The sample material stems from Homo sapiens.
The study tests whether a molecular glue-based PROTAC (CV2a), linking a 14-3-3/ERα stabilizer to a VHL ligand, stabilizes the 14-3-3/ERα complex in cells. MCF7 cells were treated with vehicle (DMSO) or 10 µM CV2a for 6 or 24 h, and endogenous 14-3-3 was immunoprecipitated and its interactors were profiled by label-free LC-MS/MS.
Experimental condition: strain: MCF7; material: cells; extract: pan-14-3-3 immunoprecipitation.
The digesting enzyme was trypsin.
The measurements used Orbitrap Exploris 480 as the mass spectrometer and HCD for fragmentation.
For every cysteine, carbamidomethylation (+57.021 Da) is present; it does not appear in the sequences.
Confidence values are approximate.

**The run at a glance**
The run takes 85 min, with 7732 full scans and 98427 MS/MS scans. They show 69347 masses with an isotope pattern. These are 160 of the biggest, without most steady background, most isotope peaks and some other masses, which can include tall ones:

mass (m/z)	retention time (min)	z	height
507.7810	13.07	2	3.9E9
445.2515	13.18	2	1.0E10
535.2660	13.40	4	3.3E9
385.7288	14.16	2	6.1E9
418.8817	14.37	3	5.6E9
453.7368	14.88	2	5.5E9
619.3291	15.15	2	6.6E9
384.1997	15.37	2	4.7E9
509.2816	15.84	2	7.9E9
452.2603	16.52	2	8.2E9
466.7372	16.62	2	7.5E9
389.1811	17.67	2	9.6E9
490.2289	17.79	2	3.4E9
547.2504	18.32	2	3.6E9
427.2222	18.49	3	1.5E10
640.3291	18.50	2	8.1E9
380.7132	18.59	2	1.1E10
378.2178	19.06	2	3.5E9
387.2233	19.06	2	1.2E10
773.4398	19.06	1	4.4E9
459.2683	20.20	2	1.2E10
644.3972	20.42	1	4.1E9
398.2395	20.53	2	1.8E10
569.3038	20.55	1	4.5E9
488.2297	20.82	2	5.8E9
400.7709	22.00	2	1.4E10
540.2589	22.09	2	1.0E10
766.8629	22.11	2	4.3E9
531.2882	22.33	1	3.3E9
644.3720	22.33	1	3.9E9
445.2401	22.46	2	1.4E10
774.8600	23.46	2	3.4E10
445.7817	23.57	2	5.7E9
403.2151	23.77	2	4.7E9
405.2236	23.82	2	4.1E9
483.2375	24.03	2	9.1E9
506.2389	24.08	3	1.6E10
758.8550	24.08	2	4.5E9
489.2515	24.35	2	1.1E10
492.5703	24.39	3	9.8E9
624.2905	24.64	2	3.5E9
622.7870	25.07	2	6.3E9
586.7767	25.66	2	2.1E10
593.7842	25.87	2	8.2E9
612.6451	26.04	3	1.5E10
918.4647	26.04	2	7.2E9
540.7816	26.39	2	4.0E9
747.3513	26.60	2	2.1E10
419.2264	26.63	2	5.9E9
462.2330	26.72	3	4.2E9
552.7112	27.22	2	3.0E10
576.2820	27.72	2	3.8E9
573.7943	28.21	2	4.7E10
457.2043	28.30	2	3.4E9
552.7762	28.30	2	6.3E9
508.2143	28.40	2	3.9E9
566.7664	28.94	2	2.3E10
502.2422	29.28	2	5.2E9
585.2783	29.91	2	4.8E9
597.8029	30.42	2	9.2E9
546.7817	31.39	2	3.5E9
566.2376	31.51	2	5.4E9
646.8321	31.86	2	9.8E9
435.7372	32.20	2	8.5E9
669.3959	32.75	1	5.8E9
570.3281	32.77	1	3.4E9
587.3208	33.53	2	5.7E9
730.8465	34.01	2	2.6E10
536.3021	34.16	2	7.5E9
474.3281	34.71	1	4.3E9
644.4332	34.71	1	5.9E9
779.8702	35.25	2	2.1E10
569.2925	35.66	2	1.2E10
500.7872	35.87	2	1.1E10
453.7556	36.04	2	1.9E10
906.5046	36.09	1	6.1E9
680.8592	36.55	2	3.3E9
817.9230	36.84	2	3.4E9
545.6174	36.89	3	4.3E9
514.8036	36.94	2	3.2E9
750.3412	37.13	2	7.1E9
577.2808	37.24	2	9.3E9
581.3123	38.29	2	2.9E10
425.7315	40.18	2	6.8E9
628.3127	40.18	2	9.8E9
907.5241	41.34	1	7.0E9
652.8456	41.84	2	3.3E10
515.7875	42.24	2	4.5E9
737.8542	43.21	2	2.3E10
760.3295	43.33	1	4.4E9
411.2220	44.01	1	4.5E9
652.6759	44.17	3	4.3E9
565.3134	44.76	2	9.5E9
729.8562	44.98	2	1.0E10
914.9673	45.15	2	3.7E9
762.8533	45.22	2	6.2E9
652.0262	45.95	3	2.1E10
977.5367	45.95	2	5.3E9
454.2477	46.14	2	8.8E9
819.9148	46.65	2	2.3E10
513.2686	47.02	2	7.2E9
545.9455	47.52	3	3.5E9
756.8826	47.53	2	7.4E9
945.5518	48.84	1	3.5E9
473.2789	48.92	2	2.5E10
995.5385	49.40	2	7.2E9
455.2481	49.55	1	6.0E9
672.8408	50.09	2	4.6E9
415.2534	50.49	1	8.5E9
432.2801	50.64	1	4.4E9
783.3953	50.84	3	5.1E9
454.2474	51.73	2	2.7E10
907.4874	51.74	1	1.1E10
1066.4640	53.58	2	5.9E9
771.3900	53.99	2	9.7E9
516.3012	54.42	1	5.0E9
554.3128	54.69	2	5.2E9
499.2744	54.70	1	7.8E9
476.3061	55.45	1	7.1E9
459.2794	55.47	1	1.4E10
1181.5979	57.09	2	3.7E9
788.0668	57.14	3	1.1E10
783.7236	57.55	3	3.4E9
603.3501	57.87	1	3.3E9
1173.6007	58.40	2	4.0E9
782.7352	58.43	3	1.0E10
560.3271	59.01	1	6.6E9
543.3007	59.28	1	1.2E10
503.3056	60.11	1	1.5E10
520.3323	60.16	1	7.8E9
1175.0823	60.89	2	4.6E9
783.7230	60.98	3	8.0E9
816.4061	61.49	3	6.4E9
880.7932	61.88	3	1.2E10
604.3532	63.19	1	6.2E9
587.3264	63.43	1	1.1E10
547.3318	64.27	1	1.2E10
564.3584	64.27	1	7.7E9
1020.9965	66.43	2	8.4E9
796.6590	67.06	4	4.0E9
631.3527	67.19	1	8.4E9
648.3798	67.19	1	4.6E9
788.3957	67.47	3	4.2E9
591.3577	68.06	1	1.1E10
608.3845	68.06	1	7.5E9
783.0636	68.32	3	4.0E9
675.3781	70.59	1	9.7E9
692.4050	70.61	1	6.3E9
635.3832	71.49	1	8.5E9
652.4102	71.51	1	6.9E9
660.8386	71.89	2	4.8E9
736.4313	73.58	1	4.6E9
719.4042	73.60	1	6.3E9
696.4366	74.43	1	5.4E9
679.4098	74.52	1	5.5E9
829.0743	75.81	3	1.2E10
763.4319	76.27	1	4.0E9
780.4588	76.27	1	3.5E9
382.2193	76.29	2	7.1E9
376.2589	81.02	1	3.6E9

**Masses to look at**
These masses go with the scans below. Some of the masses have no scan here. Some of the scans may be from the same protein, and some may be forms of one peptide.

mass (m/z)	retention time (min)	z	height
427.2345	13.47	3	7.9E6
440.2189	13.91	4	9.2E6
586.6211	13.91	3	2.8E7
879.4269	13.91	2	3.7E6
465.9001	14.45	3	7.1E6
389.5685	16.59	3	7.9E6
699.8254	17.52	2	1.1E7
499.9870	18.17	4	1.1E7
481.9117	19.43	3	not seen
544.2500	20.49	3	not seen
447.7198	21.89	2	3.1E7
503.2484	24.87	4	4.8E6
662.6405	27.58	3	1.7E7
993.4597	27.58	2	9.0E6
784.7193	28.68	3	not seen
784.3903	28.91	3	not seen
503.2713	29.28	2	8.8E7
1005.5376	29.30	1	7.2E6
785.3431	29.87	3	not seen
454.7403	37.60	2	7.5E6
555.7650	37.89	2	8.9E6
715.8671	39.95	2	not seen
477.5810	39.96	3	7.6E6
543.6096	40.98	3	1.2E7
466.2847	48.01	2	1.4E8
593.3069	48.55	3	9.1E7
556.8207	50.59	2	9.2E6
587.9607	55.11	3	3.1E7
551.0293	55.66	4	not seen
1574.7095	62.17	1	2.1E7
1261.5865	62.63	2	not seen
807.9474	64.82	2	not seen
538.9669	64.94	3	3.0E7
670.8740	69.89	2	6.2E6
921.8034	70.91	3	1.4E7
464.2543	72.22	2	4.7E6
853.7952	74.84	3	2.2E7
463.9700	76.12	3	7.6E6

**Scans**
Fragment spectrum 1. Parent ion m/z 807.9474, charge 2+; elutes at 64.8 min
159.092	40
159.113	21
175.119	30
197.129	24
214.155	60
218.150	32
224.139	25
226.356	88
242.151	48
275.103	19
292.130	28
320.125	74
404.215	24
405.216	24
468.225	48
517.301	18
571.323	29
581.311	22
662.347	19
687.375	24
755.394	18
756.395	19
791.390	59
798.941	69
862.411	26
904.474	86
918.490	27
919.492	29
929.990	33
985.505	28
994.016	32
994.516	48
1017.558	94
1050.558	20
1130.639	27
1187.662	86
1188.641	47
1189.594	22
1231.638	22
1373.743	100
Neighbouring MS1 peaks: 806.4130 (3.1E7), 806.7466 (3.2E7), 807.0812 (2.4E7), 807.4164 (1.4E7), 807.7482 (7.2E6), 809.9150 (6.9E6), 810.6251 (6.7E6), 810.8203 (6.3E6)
Likeliest peptide: QLWGLLIEETEKR 99%
Assigned peaks:
imm W	159.092
y1	175.119
a2	214.155
b2-H2O	224.139
b2	242.151
b4-NH3	468.225
b5-NH3	581.311
y5	662.347
y11++	687.375
y6	791.390
precursor-H2O++	798.941
y7	904.474
y8	1017.558
y9	1130.639
y10	1187.662
y11	1373.743

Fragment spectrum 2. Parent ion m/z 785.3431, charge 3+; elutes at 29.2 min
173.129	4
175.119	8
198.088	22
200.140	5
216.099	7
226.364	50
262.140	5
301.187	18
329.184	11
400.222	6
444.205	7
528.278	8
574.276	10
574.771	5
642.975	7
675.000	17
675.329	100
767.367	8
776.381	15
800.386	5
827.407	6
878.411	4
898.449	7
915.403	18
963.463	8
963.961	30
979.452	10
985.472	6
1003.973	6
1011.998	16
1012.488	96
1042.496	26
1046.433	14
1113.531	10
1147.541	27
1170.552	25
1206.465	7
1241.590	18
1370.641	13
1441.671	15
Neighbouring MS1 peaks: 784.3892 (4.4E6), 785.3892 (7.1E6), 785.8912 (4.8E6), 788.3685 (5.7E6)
Likeliest peptide: SIQGHNDYMCPATNQCTIDK with an M+1 precursor 90%
Assigned peaks:
a2	173.129
y2	262.140
a3	301.187
b3	329.184
y10++	574.276
y7	878.411
b8	915.403
y8	979.452
b9	1046.433
y10	1147.541
b10	1206.465

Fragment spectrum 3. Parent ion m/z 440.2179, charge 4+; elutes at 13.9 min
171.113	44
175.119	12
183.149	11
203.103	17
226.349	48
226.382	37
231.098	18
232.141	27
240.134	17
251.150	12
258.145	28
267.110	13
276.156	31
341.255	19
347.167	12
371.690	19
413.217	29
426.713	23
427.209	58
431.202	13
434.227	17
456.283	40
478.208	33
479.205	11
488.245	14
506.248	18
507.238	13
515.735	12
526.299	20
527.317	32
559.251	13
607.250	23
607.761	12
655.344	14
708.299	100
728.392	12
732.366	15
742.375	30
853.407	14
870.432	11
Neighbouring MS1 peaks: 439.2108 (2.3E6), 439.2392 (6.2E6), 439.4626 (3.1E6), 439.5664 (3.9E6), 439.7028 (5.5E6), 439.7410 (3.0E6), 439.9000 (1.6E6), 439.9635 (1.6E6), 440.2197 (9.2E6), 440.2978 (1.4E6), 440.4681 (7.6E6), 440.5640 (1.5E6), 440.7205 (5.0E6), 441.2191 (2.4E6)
Likeliest peptide: KVLDANSCQSELHEK 99%
Assigned peaks:
int LH	251.150
y2-H2O	258.145
int HE	267.110
y2	276.156
b3	341.255
y6++	371.690
y3	413.217
y7-H2O++	426.713
y7-NH3++	427.209
b4	456.283
y8++	515.735
y4	526.299
b5	527.317
y9++	559.251
y10-NH3++	607.761
y5	655.344
b7	728.392
y6	742.375
y7-NH3	853.407
y7	870.432

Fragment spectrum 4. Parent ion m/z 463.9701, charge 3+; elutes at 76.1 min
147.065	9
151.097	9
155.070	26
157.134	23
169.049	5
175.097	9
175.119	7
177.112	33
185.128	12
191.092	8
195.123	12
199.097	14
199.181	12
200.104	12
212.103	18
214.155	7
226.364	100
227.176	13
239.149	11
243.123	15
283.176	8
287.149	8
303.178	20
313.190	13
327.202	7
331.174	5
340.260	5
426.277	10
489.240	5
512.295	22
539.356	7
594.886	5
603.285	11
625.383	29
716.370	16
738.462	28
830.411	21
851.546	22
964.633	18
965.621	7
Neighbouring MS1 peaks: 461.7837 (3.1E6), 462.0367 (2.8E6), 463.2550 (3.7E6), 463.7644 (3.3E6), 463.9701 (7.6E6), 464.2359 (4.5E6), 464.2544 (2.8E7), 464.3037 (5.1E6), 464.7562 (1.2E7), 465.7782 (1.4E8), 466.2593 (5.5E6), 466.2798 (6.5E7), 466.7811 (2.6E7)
Likeliest peptide: LAQLLLILSHIR 99%
Assigned peaks:
a2	157.134
y1	175.119
b2	185.128
b3	313.190
int LLL	340.260
b4	426.277
y4	512.295
b5	539.356
y5	625.383
y6	738.462
y7	851.546
y8	964.633

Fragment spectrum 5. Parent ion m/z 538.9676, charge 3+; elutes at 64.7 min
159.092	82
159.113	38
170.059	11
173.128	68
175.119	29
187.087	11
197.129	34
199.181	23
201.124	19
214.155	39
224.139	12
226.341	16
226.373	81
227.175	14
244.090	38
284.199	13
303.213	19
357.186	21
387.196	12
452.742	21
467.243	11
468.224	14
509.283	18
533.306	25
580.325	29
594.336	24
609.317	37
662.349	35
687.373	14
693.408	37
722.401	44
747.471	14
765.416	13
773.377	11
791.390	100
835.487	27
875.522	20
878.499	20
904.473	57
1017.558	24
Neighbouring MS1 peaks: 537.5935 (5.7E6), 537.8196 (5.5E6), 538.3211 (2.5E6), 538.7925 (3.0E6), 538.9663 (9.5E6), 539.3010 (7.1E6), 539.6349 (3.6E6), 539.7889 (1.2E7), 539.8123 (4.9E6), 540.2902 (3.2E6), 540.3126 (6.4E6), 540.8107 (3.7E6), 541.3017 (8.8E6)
The same neutral mass as scan 1, in a different charge state and at about the same time. The peaks in common include scan 1's y1, y5, y6, y7, y8 and y11++.
Likeliest peptide: QLWGLLIEETEKR 99%
Assigned peaks:
imm W	159.092
y1	175.119
int LL-CO	199.181
a2	214.155
b2-H2O	224.139
int LL	227.175
int GLL	284.199
y2	303.213
y6-H2O++	387.196
y7++	452.742
b4-H2O	467.243
b4-NH3	468.224
y8++	509.283
y4	533.306
b5-H2O	580.325
y10++	594.336
y5	662.349
y11++	687.373
b6-H2O	693.408
y6-H2O	773.377
y6	791.390
y7	904.473
y8	1017.558

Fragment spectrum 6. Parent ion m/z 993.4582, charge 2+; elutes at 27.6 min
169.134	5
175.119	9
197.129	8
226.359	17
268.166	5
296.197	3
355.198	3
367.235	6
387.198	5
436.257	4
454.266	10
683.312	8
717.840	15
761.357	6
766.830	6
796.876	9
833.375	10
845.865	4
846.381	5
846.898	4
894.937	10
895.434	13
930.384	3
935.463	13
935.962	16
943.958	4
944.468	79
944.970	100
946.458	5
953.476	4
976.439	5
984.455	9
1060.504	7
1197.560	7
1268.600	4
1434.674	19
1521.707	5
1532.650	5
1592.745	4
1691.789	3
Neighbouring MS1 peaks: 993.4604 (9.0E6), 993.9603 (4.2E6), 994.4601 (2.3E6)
Likeliest peptide: VPVASPS[Phospho]AHNISSSGGAPDR 99%
Assigned peaks:
a2	169.134
y1	175.119
b2	197.129
int PVA	268.166
b3	296.197
int PVAS	355.198
b4	367.235
y3	387.198
b5-H2O	436.257
b5	454.266
y15-H3PO4++	717.840
y16-H3PO4++	761.357
y15++	766.830
y17-H3PO4++	796.876
y9	833.375
y17++	845.865
y19-H3PO4++	894.937
y19-H3PO4++ isotope	895.434
precursor-H3PO4++	944.468
precursor-H3PO4++ isotope	944.970
y10	946.458
precursor-H2O++	984.455
y11	1060.504
y12	1197.560
y13	1268.600
y15-H3PO4	1434.674
y16-H3PO4	1521.707
y15	1532.650
y17-H3PO4	1592.745

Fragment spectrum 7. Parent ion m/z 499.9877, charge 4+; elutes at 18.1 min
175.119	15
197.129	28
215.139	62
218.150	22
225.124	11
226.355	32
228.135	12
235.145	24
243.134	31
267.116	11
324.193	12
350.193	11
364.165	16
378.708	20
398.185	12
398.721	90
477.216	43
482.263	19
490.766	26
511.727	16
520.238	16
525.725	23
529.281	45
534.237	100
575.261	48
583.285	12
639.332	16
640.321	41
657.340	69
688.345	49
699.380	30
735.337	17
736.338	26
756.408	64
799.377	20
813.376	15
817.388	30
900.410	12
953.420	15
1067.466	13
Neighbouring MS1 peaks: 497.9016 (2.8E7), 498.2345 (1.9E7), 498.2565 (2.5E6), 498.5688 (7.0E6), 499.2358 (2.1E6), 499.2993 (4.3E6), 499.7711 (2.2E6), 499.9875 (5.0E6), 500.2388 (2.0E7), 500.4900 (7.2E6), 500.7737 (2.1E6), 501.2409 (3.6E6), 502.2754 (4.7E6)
Likeliest peptide: TGVHHYSGNNIELGT[Dehydrated]ACGK 40%
Assigned peaks:
y3	364.165
b9++	477.216
b10-NH3++	525.725
b10++	534.237
y6	575.261
y7	688.345
y8-H2O	799.377
y8	817.388
b9	953.420
b10	1067.466

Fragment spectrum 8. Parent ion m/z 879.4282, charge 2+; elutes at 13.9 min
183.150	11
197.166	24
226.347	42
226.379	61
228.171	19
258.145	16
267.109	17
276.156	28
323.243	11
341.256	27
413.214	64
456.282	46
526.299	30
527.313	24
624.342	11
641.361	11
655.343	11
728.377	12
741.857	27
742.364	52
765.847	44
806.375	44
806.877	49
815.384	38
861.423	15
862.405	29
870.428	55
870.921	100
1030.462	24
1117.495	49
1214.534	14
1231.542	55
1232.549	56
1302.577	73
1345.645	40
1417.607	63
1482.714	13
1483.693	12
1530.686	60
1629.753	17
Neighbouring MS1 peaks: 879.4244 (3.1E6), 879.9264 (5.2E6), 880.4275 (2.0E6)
Same neutral mass as scan 3, at another charge and at about the same time. The peaks in common include scan 3's b3, b4, b5, y2, y3, y4, y5 and y7.
Likeliest peptide: KVLDANSCQSELHEK 99%
Assigned peaks:
b2	228.171
y2-H2O	258.145
int HE	267.109
y2	276.156
b3-H2O	323.243
b3	341.256
y3	413.214
b4	456.282
y4	526.299
b5	527.313
b6-NH3	624.342
b6	641.361
y5	655.343
b13++	741.857
y13++	765.847
b14++	806.375
y14-NH3++	806.877
y14++	815.384
y7	870.428
precursor-NH3++	870.921
y8	1030.462
y9	1117.495
y10	1231.542
b11	1232.549
y11	1302.577
b12	1345.645
y12	1417.607
b13	1482.714
y13	1530.686
y14	1629.753

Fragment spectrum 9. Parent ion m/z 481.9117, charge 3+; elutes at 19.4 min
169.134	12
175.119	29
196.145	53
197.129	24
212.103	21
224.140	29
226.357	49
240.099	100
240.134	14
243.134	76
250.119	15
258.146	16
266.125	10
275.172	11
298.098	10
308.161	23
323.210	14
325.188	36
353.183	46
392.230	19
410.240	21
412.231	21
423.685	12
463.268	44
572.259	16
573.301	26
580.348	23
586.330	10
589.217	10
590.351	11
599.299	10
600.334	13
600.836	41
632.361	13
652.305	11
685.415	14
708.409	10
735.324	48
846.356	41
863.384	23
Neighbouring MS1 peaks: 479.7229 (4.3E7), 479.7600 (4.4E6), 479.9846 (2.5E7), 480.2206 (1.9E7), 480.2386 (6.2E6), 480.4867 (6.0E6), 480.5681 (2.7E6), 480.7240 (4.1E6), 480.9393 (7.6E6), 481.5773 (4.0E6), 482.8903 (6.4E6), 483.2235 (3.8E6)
Likeliest peptide: [Gln->pyro-Glu]-QIVSAVQYCHQK 90%
Assigned peaks:
a2	197.129
y2-NH3	258.146
y2	275.172
y3	412.231
y6-NH3++	423.685
y4	572.259
int QYCH	589.217
y5	735.324
y6-NH3	846.356
y6	863.384

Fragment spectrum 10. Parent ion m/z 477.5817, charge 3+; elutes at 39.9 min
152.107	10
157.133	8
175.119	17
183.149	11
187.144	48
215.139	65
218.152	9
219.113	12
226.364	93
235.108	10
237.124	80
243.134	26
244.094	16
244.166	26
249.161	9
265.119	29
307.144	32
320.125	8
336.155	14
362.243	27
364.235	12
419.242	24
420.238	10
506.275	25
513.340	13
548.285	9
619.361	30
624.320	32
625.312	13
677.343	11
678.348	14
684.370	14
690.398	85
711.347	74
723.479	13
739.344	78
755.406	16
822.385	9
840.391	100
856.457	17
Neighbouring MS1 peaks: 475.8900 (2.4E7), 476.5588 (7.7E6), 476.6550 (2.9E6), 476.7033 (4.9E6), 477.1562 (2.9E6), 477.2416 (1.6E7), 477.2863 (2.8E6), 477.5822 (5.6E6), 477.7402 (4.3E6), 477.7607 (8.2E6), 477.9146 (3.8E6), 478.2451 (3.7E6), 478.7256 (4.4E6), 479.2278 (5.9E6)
Likeliest peptide: DQFALTASEAHLK 90%
Assigned peaks:
b2	244.094
y6	684.370
y7	755.406
y8	856.457

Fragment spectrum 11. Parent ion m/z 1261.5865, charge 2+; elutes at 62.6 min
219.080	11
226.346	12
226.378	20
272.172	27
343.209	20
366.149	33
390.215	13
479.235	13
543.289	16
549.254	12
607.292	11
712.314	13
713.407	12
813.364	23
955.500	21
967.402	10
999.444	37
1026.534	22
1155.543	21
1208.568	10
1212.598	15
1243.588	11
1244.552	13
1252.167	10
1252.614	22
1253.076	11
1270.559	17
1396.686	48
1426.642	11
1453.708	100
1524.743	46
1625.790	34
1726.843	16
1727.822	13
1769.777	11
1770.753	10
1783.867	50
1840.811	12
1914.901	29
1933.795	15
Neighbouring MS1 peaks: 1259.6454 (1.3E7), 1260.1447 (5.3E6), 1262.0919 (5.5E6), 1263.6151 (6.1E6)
Likeliest peptide: not identified

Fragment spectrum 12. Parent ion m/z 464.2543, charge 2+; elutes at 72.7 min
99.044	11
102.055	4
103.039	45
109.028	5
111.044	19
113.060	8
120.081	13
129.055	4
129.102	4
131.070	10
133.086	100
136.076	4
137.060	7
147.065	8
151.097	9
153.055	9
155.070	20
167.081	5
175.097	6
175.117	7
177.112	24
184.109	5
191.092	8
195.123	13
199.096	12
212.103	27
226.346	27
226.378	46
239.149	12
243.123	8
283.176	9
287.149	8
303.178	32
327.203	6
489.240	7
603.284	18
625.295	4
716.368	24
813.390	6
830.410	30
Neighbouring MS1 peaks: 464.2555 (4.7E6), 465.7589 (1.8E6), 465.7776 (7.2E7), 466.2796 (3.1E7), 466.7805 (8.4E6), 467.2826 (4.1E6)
Likeliest peptide: not identified

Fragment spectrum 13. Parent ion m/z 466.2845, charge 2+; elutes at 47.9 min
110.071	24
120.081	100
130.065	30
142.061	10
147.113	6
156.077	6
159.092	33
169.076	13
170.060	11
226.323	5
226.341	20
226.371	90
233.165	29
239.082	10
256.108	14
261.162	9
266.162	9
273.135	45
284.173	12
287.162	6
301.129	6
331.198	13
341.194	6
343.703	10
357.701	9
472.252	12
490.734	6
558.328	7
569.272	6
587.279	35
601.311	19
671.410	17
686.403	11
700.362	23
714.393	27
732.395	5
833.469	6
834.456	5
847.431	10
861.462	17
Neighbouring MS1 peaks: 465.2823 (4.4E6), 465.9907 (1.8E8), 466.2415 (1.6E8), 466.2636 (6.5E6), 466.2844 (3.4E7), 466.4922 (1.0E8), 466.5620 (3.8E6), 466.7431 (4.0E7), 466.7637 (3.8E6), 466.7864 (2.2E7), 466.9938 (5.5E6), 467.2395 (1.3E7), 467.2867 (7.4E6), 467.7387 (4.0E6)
Likeliest peptide: FLILNPSK 95%
Assigned peaks:
imm F	120.081
y1	147.113
a2	233.165
b2	261.162
y3	331.198
y5	558.328
y6	671.410
Probable second peptide in the scan: NWPSRPYLFLDSTHK [z=4] - y2 284.173, b2 301.129, y4 472.252, y5 587.279, y6 700.362, y7 847.431

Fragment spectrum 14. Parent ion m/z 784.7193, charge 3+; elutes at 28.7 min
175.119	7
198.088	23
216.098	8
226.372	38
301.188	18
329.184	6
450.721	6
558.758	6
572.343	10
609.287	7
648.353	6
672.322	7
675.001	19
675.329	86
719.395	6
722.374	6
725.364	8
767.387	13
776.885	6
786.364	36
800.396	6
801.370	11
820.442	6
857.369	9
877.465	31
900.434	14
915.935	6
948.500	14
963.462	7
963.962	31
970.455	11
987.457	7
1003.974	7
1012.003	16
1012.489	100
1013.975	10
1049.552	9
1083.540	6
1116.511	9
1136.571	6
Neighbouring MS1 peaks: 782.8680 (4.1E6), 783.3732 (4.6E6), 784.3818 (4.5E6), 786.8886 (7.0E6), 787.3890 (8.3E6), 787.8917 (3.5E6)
Likeliest peptide: ASGLPPTESN[Deamidated]CEVPRPSTAPQR 35%; ASGLPPTESNCEVPRPSTAPQ[Deamidated]R 15%; ASGLPPTESNCEVPRPSTAPQR with an M+1 precursor 10%
Assigned peaks (best match):
y1	175.119
b3-H2O	198.088
b3	216.098
a4	301.188
b4	329.184
y14++	800.396
y17++	963.962
y18-NH3++	1003.974
y18++	1012.489

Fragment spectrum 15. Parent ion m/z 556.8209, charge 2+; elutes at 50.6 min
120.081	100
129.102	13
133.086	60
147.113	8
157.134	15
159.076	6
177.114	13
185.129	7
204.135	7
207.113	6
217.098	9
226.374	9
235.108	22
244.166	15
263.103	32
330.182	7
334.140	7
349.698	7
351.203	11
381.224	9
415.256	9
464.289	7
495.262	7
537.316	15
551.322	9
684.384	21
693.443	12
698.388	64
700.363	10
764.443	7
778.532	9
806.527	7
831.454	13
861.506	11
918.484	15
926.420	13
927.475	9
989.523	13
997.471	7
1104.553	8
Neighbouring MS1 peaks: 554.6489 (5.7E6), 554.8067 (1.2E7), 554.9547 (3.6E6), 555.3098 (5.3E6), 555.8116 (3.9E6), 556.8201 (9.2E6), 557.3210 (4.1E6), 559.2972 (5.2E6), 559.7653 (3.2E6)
Likeliest peptide: EKRFSLFGK with an M+1 precursor 99%
Assigned peaks:
imm F	120.081
y1-H2O	129.102
y1	147.113
y2	204.135
y6++	349.698
y3	351.203
b6++	381.224
y4	464.289
int FSLF	495.262
y5	551.322
y6	698.388

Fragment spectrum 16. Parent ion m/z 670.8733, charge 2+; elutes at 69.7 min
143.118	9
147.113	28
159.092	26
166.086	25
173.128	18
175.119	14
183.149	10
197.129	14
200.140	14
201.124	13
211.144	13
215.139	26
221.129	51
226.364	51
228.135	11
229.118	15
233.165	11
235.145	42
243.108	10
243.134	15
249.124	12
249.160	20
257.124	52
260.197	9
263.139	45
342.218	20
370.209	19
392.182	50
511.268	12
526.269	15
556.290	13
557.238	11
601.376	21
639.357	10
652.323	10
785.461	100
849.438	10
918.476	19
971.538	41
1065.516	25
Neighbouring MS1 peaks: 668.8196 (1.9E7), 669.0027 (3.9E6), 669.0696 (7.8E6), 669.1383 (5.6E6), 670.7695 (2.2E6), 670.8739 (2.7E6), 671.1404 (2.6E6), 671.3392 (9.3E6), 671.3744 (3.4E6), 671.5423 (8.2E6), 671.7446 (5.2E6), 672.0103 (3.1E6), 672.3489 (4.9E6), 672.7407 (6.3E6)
Likeliest peptide: AANLWPSPLMIK 99%
Assigned peaks:
y1	147.113
imm W	159.092
b3	257.124
y2	260.197
b4	370.209
int NLWP	511.268
int PSPLM	526.269
b5	556.290
y5	601.376
int PSPLMI	639.357
y7	785.461
y8	971.538

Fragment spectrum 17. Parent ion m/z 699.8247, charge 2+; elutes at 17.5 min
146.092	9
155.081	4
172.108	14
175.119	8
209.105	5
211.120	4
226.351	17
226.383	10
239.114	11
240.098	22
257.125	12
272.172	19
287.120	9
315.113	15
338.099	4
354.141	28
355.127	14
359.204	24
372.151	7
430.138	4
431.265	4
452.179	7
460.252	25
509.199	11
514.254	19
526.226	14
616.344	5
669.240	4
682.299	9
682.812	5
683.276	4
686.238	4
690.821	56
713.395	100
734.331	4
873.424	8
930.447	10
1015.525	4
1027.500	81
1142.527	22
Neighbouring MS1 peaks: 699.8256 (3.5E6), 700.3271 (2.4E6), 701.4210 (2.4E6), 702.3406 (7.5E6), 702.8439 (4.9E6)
Likeliest peptide: QQDPGCPGVTPSR 99%
Assigned peaks:
int PG	155.081
y1	175.119
b2-H2O	239.114
b2-NH3	240.098
b2	257.125
int PGC	315.113
b3-H2O	354.141
b3-NH3	355.127
y3	359.204
b3	372.151
int DPGC	430.138
b4-NH3	452.179
y4	460.252
b5-NH3	509.199
y10++	514.254
b5	526.226
y6	616.344
precursor-H2O++	690.821
y7	713.395
y8	873.424
y9	930.447
y10	1027.500
y11	1142.527

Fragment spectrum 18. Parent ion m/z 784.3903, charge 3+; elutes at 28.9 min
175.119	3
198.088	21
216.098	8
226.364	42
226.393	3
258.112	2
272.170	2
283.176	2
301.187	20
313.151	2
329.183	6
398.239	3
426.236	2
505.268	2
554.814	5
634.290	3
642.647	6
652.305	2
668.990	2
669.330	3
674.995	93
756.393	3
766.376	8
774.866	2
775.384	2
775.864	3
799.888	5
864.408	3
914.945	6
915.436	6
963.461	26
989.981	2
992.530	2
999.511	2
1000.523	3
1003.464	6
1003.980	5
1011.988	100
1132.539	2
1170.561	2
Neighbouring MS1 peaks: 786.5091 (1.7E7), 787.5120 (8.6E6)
Likeliest peptide: ASGLPPTESNCEVPRPSTAPQR 90%
Assigned peaks:
y1	175.119
b3-H2O	198.088
b3	216.098
a4	301.187
b4	329.183
a5	398.239
b5	426.236
y10++	554.814
y7	756.393
y14++	799.888
y15++	864.408
y16++	914.945
y17++	963.461
y9-NH3	992.530
y18-NH3++	1003.464
y18++	1011.988

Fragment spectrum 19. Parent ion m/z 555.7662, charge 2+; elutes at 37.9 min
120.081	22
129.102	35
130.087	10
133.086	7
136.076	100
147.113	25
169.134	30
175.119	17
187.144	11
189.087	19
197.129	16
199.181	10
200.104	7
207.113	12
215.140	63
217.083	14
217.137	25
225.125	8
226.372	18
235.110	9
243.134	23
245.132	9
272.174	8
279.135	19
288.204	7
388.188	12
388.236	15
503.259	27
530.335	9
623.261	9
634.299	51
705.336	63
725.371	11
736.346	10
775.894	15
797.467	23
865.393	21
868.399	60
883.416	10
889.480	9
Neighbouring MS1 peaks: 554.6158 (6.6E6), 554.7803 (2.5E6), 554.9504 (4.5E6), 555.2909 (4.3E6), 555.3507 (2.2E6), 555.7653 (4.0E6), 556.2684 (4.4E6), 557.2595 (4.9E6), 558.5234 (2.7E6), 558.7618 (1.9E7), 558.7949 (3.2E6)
Likeliest peptide: ELYAMDVNR 99%
Assigned peaks:
imm Y	136.076
y1	175.119
int YA-CO	207.113
a2	215.140
b2-H2O	225.125
int YA	235.110
b2	243.134
b3-H2O	388.188
y4	503.259
y5	634.299
y6	705.336
y7	868.399

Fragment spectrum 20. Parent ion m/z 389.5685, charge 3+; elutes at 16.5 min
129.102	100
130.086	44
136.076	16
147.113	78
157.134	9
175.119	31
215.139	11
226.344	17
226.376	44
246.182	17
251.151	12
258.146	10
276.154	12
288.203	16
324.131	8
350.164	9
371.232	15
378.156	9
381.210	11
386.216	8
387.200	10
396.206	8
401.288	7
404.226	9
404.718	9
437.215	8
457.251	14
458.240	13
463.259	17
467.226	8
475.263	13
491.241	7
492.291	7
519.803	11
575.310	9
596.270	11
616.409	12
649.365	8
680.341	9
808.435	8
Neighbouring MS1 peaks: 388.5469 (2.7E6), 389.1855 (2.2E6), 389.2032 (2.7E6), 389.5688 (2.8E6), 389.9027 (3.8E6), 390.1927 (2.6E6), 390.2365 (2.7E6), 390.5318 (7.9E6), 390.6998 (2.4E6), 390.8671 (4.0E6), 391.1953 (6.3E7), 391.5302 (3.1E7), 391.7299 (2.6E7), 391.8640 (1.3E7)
Likeliest peptide: KLN[Deamidated]GHSGLIVK 95%
Assigned peaks:
y1-H2O	129.102
y1-NH3	130.086
y1	147.113
y2	246.182
int SGL	258.146
b5++	276.154
int SGLI	371.232
b8-NH3++	396.206
b8++	404.718
y9++	463.259
y10++	519.803
y6	616.409
b8	808.435

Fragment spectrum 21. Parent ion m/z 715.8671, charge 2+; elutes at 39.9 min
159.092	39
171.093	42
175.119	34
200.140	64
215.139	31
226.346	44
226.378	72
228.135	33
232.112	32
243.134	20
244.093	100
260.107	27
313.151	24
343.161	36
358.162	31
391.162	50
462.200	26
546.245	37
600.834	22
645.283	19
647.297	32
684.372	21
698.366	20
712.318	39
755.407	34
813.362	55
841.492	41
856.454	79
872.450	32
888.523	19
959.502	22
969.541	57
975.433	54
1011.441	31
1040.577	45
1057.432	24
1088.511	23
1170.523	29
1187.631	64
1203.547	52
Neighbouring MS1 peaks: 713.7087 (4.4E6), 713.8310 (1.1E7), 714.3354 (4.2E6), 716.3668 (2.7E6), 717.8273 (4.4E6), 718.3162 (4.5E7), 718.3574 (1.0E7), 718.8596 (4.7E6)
The same neutral mass as scan 10, in a different charge state and at about the same time. Shared peaks include scan 10's b2, y6, y7 and y8.
Likeliest peptide: DQFALTASEAHLK 99%
Assigned peaks:
b2	244.093
b3	391.162
b4	462.200
y6	684.372
y7	755.407
y8	856.454
y9	969.541
y10	1040.577

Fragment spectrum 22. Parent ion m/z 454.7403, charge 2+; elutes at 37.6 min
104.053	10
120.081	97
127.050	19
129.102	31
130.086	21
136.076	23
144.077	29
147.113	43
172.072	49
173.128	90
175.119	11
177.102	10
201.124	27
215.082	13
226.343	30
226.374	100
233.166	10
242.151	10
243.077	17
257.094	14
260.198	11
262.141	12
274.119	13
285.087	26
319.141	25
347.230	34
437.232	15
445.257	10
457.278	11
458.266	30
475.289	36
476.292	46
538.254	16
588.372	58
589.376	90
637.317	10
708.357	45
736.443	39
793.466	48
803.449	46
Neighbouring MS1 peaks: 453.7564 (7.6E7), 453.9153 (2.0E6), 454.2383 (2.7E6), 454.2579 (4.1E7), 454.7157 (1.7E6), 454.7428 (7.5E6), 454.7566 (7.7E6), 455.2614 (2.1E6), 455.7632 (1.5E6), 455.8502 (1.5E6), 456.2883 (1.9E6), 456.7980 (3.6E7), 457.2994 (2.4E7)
Likeliest peptide: not identified

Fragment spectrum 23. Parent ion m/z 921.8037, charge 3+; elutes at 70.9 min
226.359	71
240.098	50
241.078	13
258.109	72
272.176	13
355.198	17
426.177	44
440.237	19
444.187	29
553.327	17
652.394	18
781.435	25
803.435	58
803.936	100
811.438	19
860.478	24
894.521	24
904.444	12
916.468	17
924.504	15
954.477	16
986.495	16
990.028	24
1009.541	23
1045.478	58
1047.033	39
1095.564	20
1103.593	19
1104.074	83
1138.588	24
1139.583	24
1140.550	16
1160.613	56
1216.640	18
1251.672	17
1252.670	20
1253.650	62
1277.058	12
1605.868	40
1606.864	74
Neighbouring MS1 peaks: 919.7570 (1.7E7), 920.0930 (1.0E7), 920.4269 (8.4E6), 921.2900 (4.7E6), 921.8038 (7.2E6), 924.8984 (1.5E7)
Likeliest peptide: EQWLNNMQ[Deamidated]IPEKLEDLEVIQHR 75%
Assigned peaks:
b2-H2O	240.098
b2-NH3	241.078
b2	258.109
int PEK	355.198
b3-H2O	426.177
y3	440.237
b3	444.187
y4	553.327
y5	652.394
y6	781.435
y13++	803.435
y13++ isotope	803.936
y7	894.521
y15++	924.504
y16++	990.028
y8	1009.541
y17++	1047.033
y18-NH3++	1095.564
y18++	1104.074
y9	1138.588
y9 isotope	1139.583
y19++	1160.613
y10	1251.672
y10 isotope	1252.670
y20++	1253.650
y13	1605.868
y13 isotope	1606.864

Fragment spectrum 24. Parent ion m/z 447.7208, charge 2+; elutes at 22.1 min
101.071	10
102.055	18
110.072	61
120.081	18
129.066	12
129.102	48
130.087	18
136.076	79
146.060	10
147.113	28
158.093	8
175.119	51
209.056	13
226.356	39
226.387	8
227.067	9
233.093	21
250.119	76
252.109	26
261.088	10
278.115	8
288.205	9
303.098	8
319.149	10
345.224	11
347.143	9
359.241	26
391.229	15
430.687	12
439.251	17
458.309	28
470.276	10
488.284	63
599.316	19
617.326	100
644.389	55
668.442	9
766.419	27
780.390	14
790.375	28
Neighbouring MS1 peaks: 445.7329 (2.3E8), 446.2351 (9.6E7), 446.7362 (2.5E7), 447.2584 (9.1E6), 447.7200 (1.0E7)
Likeliest peptide: NYEEALR 99%
Assigned peaks:
imm E	102.055
imm Y	136.076
y1-NH3	158.093
y1	175.119
a2	250.119
b2-NH3	261.088
b2	278.115
y2	288.205
y3	359.241
y4-H2O	470.276
y4	488.284
y5-H2O	599.316
y5	617.326
y6	780.390

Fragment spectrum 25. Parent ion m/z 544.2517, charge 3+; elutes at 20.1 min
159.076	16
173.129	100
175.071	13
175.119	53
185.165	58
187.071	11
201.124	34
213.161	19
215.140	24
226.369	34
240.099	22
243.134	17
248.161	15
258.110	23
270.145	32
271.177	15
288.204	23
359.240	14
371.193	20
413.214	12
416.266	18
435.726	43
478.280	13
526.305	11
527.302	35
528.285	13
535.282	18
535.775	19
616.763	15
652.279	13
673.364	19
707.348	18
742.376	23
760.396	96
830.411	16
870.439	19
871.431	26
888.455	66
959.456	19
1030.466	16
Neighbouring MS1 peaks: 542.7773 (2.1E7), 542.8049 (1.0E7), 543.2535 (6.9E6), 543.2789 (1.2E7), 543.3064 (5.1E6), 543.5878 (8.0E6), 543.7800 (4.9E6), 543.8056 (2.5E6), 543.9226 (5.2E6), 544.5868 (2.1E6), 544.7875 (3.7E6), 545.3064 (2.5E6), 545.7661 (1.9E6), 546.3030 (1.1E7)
Against scan 8, this peptide measures about 127.11 Da lighter. Recurring here: that scan's y3, y4, y7 and y8.
Likeliest peptide: VLDAN[Deamidated]SCQSELHEK 95%
Assigned peaks:
a2	185.165
b2	213.161
y3	413.214
y7++	435.726
y4	526.305
y10++	616.763
y11++	652.279
y6	742.376
y7	870.439
y8	1030.466

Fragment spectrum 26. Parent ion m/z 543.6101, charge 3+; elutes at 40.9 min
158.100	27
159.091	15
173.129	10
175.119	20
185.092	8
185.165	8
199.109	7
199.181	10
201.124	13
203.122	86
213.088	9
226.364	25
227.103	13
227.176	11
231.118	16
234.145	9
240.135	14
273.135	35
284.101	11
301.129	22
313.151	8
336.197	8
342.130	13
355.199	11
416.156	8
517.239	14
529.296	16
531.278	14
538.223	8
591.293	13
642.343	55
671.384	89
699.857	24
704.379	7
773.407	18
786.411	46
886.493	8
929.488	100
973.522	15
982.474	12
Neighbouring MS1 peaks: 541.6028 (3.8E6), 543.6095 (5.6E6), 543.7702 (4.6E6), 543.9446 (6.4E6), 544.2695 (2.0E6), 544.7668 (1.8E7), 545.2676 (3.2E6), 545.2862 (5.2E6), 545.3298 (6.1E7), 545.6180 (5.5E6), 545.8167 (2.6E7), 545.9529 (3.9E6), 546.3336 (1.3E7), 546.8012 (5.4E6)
Likeliest peptide: MVDPEKPQLGMIDR 99%
Assigned peaks:
y1	175.119
int DP-CO	185.092
int PE-CO	199.109
a2	203.122
int DP	213.088
int PE	227.103
b2	231.118
int DPE	342.130
int PEK	355.199
y4-NH3	517.239
y9++	529.296
y5	591.293
y11++	642.343
y12++	699.857
y6	704.379
y8	929.488
Probable second peptide in the scan: ISILEPETGK [z=2] - b2 201.124, y5 531.278, y7 773.407, y8 886.493, y9 973.522

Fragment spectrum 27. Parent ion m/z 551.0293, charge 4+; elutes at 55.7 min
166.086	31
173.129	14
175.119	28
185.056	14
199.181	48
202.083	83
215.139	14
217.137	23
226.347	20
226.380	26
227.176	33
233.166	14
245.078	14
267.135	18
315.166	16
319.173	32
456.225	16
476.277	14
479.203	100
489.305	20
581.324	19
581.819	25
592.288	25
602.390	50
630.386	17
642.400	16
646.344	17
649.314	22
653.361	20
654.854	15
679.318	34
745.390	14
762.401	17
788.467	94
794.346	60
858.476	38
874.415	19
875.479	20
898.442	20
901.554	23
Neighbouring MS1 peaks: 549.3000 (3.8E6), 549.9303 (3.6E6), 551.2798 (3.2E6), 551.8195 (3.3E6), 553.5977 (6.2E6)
Likeliest peptide: QHKPSIIFIDEVDSLCGSR 90%
Assigned peaks:
y1	175.119
y3	319.173
b8++	476.277
y4	479.203
b10-H2O++	581.324
b10-NH3++	581.819
y5	592.288
b11-NH3++	646.344
b11++	654.854
y6	679.318
y7	794.346
Probable second peptide in the scan: SNIWLAAVTK [z=2] - b2 202.083, b3 315.166, y5 489.305, y6 602.390, y7 788.467, y8 901.554

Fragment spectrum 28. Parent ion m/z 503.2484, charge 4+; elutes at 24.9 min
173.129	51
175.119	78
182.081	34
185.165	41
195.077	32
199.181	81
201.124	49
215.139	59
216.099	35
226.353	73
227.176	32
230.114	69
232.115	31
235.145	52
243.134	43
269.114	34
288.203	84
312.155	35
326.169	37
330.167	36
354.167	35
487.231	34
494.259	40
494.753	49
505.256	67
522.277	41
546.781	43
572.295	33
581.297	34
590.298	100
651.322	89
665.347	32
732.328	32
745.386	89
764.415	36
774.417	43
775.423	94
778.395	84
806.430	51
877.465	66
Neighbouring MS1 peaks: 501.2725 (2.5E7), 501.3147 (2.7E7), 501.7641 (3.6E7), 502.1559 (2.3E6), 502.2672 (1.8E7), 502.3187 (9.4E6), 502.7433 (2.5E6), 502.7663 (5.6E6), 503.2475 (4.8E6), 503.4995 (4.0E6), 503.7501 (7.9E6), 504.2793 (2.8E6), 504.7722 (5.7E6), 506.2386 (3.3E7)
Likeliest peptide: VTELECVSSQANAVHTHK 99%
Assigned peaks:
a2	173.129
b2	201.124
b3-H2O	312.155
b3	330.167
y9-H2O++	494.259
y9-NH3++	494.753
y4-NH3	505.256
y4	522.277
y10++	546.781
b5	572.295
y11-H2O++	581.297
y11++	590.298
b6	732.328
y7	806.430
y8	877.465

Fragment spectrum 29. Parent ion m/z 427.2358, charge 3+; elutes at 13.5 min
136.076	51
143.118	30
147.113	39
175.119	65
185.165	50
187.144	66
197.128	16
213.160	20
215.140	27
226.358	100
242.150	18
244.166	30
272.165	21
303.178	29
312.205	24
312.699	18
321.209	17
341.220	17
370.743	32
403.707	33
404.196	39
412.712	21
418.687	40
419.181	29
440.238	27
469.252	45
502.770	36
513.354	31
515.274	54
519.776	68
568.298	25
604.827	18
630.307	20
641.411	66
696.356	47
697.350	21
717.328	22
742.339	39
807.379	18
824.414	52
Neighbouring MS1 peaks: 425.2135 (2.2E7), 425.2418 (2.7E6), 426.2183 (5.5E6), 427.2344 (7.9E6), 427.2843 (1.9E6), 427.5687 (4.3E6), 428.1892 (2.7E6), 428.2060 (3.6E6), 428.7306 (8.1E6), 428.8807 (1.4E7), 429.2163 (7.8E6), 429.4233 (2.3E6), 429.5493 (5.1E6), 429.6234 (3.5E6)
Likeliest peptide: AGLTLQQQHQR 99%
Assigned peaks:
y1	175.119
b3	242.150
y2	303.178
y6-NH3++	404.196
y6++	412.712
y3	440.238
y7++	469.252
y8++	519.776
y4	568.298
y10++	604.827
y5	696.356
y6-NH3	807.379
y6	824.414

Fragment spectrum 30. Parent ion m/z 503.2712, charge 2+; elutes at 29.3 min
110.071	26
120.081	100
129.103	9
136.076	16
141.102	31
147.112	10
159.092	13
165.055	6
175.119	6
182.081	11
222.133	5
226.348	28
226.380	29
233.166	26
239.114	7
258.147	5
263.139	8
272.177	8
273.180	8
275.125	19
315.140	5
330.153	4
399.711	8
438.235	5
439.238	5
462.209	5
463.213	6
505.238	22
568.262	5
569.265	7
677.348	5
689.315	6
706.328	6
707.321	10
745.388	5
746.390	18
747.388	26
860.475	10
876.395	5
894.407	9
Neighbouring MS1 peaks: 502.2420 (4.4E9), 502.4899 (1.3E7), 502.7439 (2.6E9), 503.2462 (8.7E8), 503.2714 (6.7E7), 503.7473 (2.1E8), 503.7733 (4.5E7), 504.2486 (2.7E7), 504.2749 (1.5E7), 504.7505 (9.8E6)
Likeliest peptide: KEVEKMNK 90%
Assigned peaks:
y1-H2O	129.103
y1	147.112
b2	258.147
b6	745.388

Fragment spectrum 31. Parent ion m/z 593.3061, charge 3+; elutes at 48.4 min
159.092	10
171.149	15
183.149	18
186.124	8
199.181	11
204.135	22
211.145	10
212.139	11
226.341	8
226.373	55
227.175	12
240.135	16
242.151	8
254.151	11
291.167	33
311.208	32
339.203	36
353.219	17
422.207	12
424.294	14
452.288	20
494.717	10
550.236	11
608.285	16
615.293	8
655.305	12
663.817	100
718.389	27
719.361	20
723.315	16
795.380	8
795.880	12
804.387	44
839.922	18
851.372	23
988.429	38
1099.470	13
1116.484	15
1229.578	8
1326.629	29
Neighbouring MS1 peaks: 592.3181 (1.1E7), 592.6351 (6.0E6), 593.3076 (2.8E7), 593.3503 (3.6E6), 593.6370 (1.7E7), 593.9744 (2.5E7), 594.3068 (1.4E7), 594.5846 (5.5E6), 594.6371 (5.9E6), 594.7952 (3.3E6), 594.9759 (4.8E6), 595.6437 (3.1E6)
Likeliest peptide: no confident match

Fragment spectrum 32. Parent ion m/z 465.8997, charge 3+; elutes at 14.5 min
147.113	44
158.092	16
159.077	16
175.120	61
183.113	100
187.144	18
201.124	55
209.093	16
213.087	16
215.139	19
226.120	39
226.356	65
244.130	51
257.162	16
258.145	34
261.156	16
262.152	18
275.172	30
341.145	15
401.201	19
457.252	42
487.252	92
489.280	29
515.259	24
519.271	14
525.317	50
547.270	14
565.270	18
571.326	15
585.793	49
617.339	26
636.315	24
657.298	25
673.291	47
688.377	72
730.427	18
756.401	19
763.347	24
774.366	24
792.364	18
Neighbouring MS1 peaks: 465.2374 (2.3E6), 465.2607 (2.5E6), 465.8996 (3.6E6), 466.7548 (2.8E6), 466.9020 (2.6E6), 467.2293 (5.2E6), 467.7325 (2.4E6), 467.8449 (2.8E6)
Likeliest peptide: ENHLAASSVPDQK 90%
Assigned peaks:
y1	147.113
y4++	244.130
y2-H2O	257.162
y2-NH3	258.145
y2	275.172
int PDQ	341.145
y4	487.252
b5-H2O	547.270
b5	565.270
b6	636.315
b8-H2O	792.364

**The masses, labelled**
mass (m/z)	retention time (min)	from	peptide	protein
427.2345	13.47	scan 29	AGLTLQQQHQR	ESR1
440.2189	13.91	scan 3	KVLDANSCQSELHEK	MARK2
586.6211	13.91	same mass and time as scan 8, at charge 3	KVLDANSCQSELHEK	MARK2
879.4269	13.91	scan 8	KVLDANSCQSELHEK	MARK2
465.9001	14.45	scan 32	ENHLAASSVPDQK	COBLL1
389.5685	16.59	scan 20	KLN[Deamidated]GHSGLIVK	FRMD6
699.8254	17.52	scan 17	QQDPGCPGVTPSR	PRAG1
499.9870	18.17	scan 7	TGVHHYSGNNIELGT[Dehydrated]ACGK (only a guess)	RPL30, if the peptide is right
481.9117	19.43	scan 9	[Gln->pyro-Glu]-QIVSAVQYCHQK	MARK2 (or a close relative)
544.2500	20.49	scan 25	VLDAN[Deamidated]SCQSELHEK	MARK2
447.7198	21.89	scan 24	NYEEALR	VPS4A
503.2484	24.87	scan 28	VTELECVSSQANAVHTHK	HOMER1
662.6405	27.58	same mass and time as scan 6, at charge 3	VPVASPS[Phospho]AHNISSSGGAPDR	MARK2
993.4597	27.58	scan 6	VPVASPS[Phospho]AHNISSSGGAPDR	MARK2
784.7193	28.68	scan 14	ASGLPPTESN[Deamidated]CEVPRPSTAPQR (only a guess)	MARK2, if the peptide is right
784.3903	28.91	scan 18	ASGLPPTESNCEVPRPSTAPQR	MARK2
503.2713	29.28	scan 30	KEVEKMNK	PARP1
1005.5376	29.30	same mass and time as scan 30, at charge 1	KEVEKMNK	PARP1
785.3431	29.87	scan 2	SIQGHNDYMCPATNQCTIDK with an M+1 precursor	ESR1
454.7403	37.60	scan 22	unassigned	-
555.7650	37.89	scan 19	ELYAMDVNR	COBLL1
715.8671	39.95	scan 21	DQFALTASEAHLK	FRMD6
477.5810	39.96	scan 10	DQFALTASEAHLK	FRMD6
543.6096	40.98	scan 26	MVDPEKPQLGMIDR	PARP1
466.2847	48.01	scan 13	FLILNPSK	MARK2
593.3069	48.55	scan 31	unassigned	-
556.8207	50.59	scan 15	EKRFSLFGK with an M+1 precursor	SPTBN1
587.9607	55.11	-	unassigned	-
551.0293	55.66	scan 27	QHKPSIIFIDEVDSLCGSR	VPS4A
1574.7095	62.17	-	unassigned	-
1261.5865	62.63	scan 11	unassigned	-
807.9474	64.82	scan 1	QLWGLLIEETEKR	SPTBN1
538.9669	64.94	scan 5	QLWGLLIEETEKR	SPTBN1
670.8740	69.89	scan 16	AANLWPSPLMIK	ESR1
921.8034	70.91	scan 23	EQWLNNMQ[Deamidated]IPEKLEDLEVIQHR (uncertain)	SPTBN1, if the peptide is right
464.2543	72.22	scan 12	unassigned	-
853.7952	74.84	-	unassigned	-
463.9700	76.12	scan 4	LAQLLLILSHIR	ESR1

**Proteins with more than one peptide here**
- Scans 1, 5 and 15: 2 peptides of Spectrin beta chain, non-erythrocytic 1 (SPTBN1, Q01082). These scans cover residues 1572-1584 and 2354-2362 of its 2364 residues. Scan 23 may belong here too.
- Scans 2, 4, 16 and 29: 4 peptides of Estrogen receptor (ESR1, P03372). These scans cover residues 212-231, 288-299 and 493-515 of its 595 residues.
- Scans 3, 6, 8, 9, 13, 18 and 25: 6 peptides of Serine/threonine-protein kinase MARK2 (MARK2, Q7KZI7). These scans cover residues 158-169, 284-291, 543-584 and 716-730 of its 788 residues. 1 of the peptides could also come from a close relative. Scan 14 may belong here too.
- Scans 10, 20 and 21: 2 peptides of FERM domain-containing protein 6 (FRMD6, Q96NE9). These scans cover residues 206-218 and 492-502 of its 622 residues.
- Scans 19 and 32: 2 peptides of Cordon-bleu protein-like 1 (COBLL1, Q53SF7). These scans cover residues 212-220 and 578-590 of its 1128 residues.
- Scans 24 and 27: 2 peptides of Vacuolar protein sorting-associated protein 4A (VPS4A, Q9UN37). These scans cover residues 24-30 and 218-236 of its 437 residues.
- Scans 26 and 30: 2 peptides of Poly [ADP-ribose] polymerase 1 (PARP1, P09874). These scans cover residues 143-156 and 434-441 of its 1014 residues.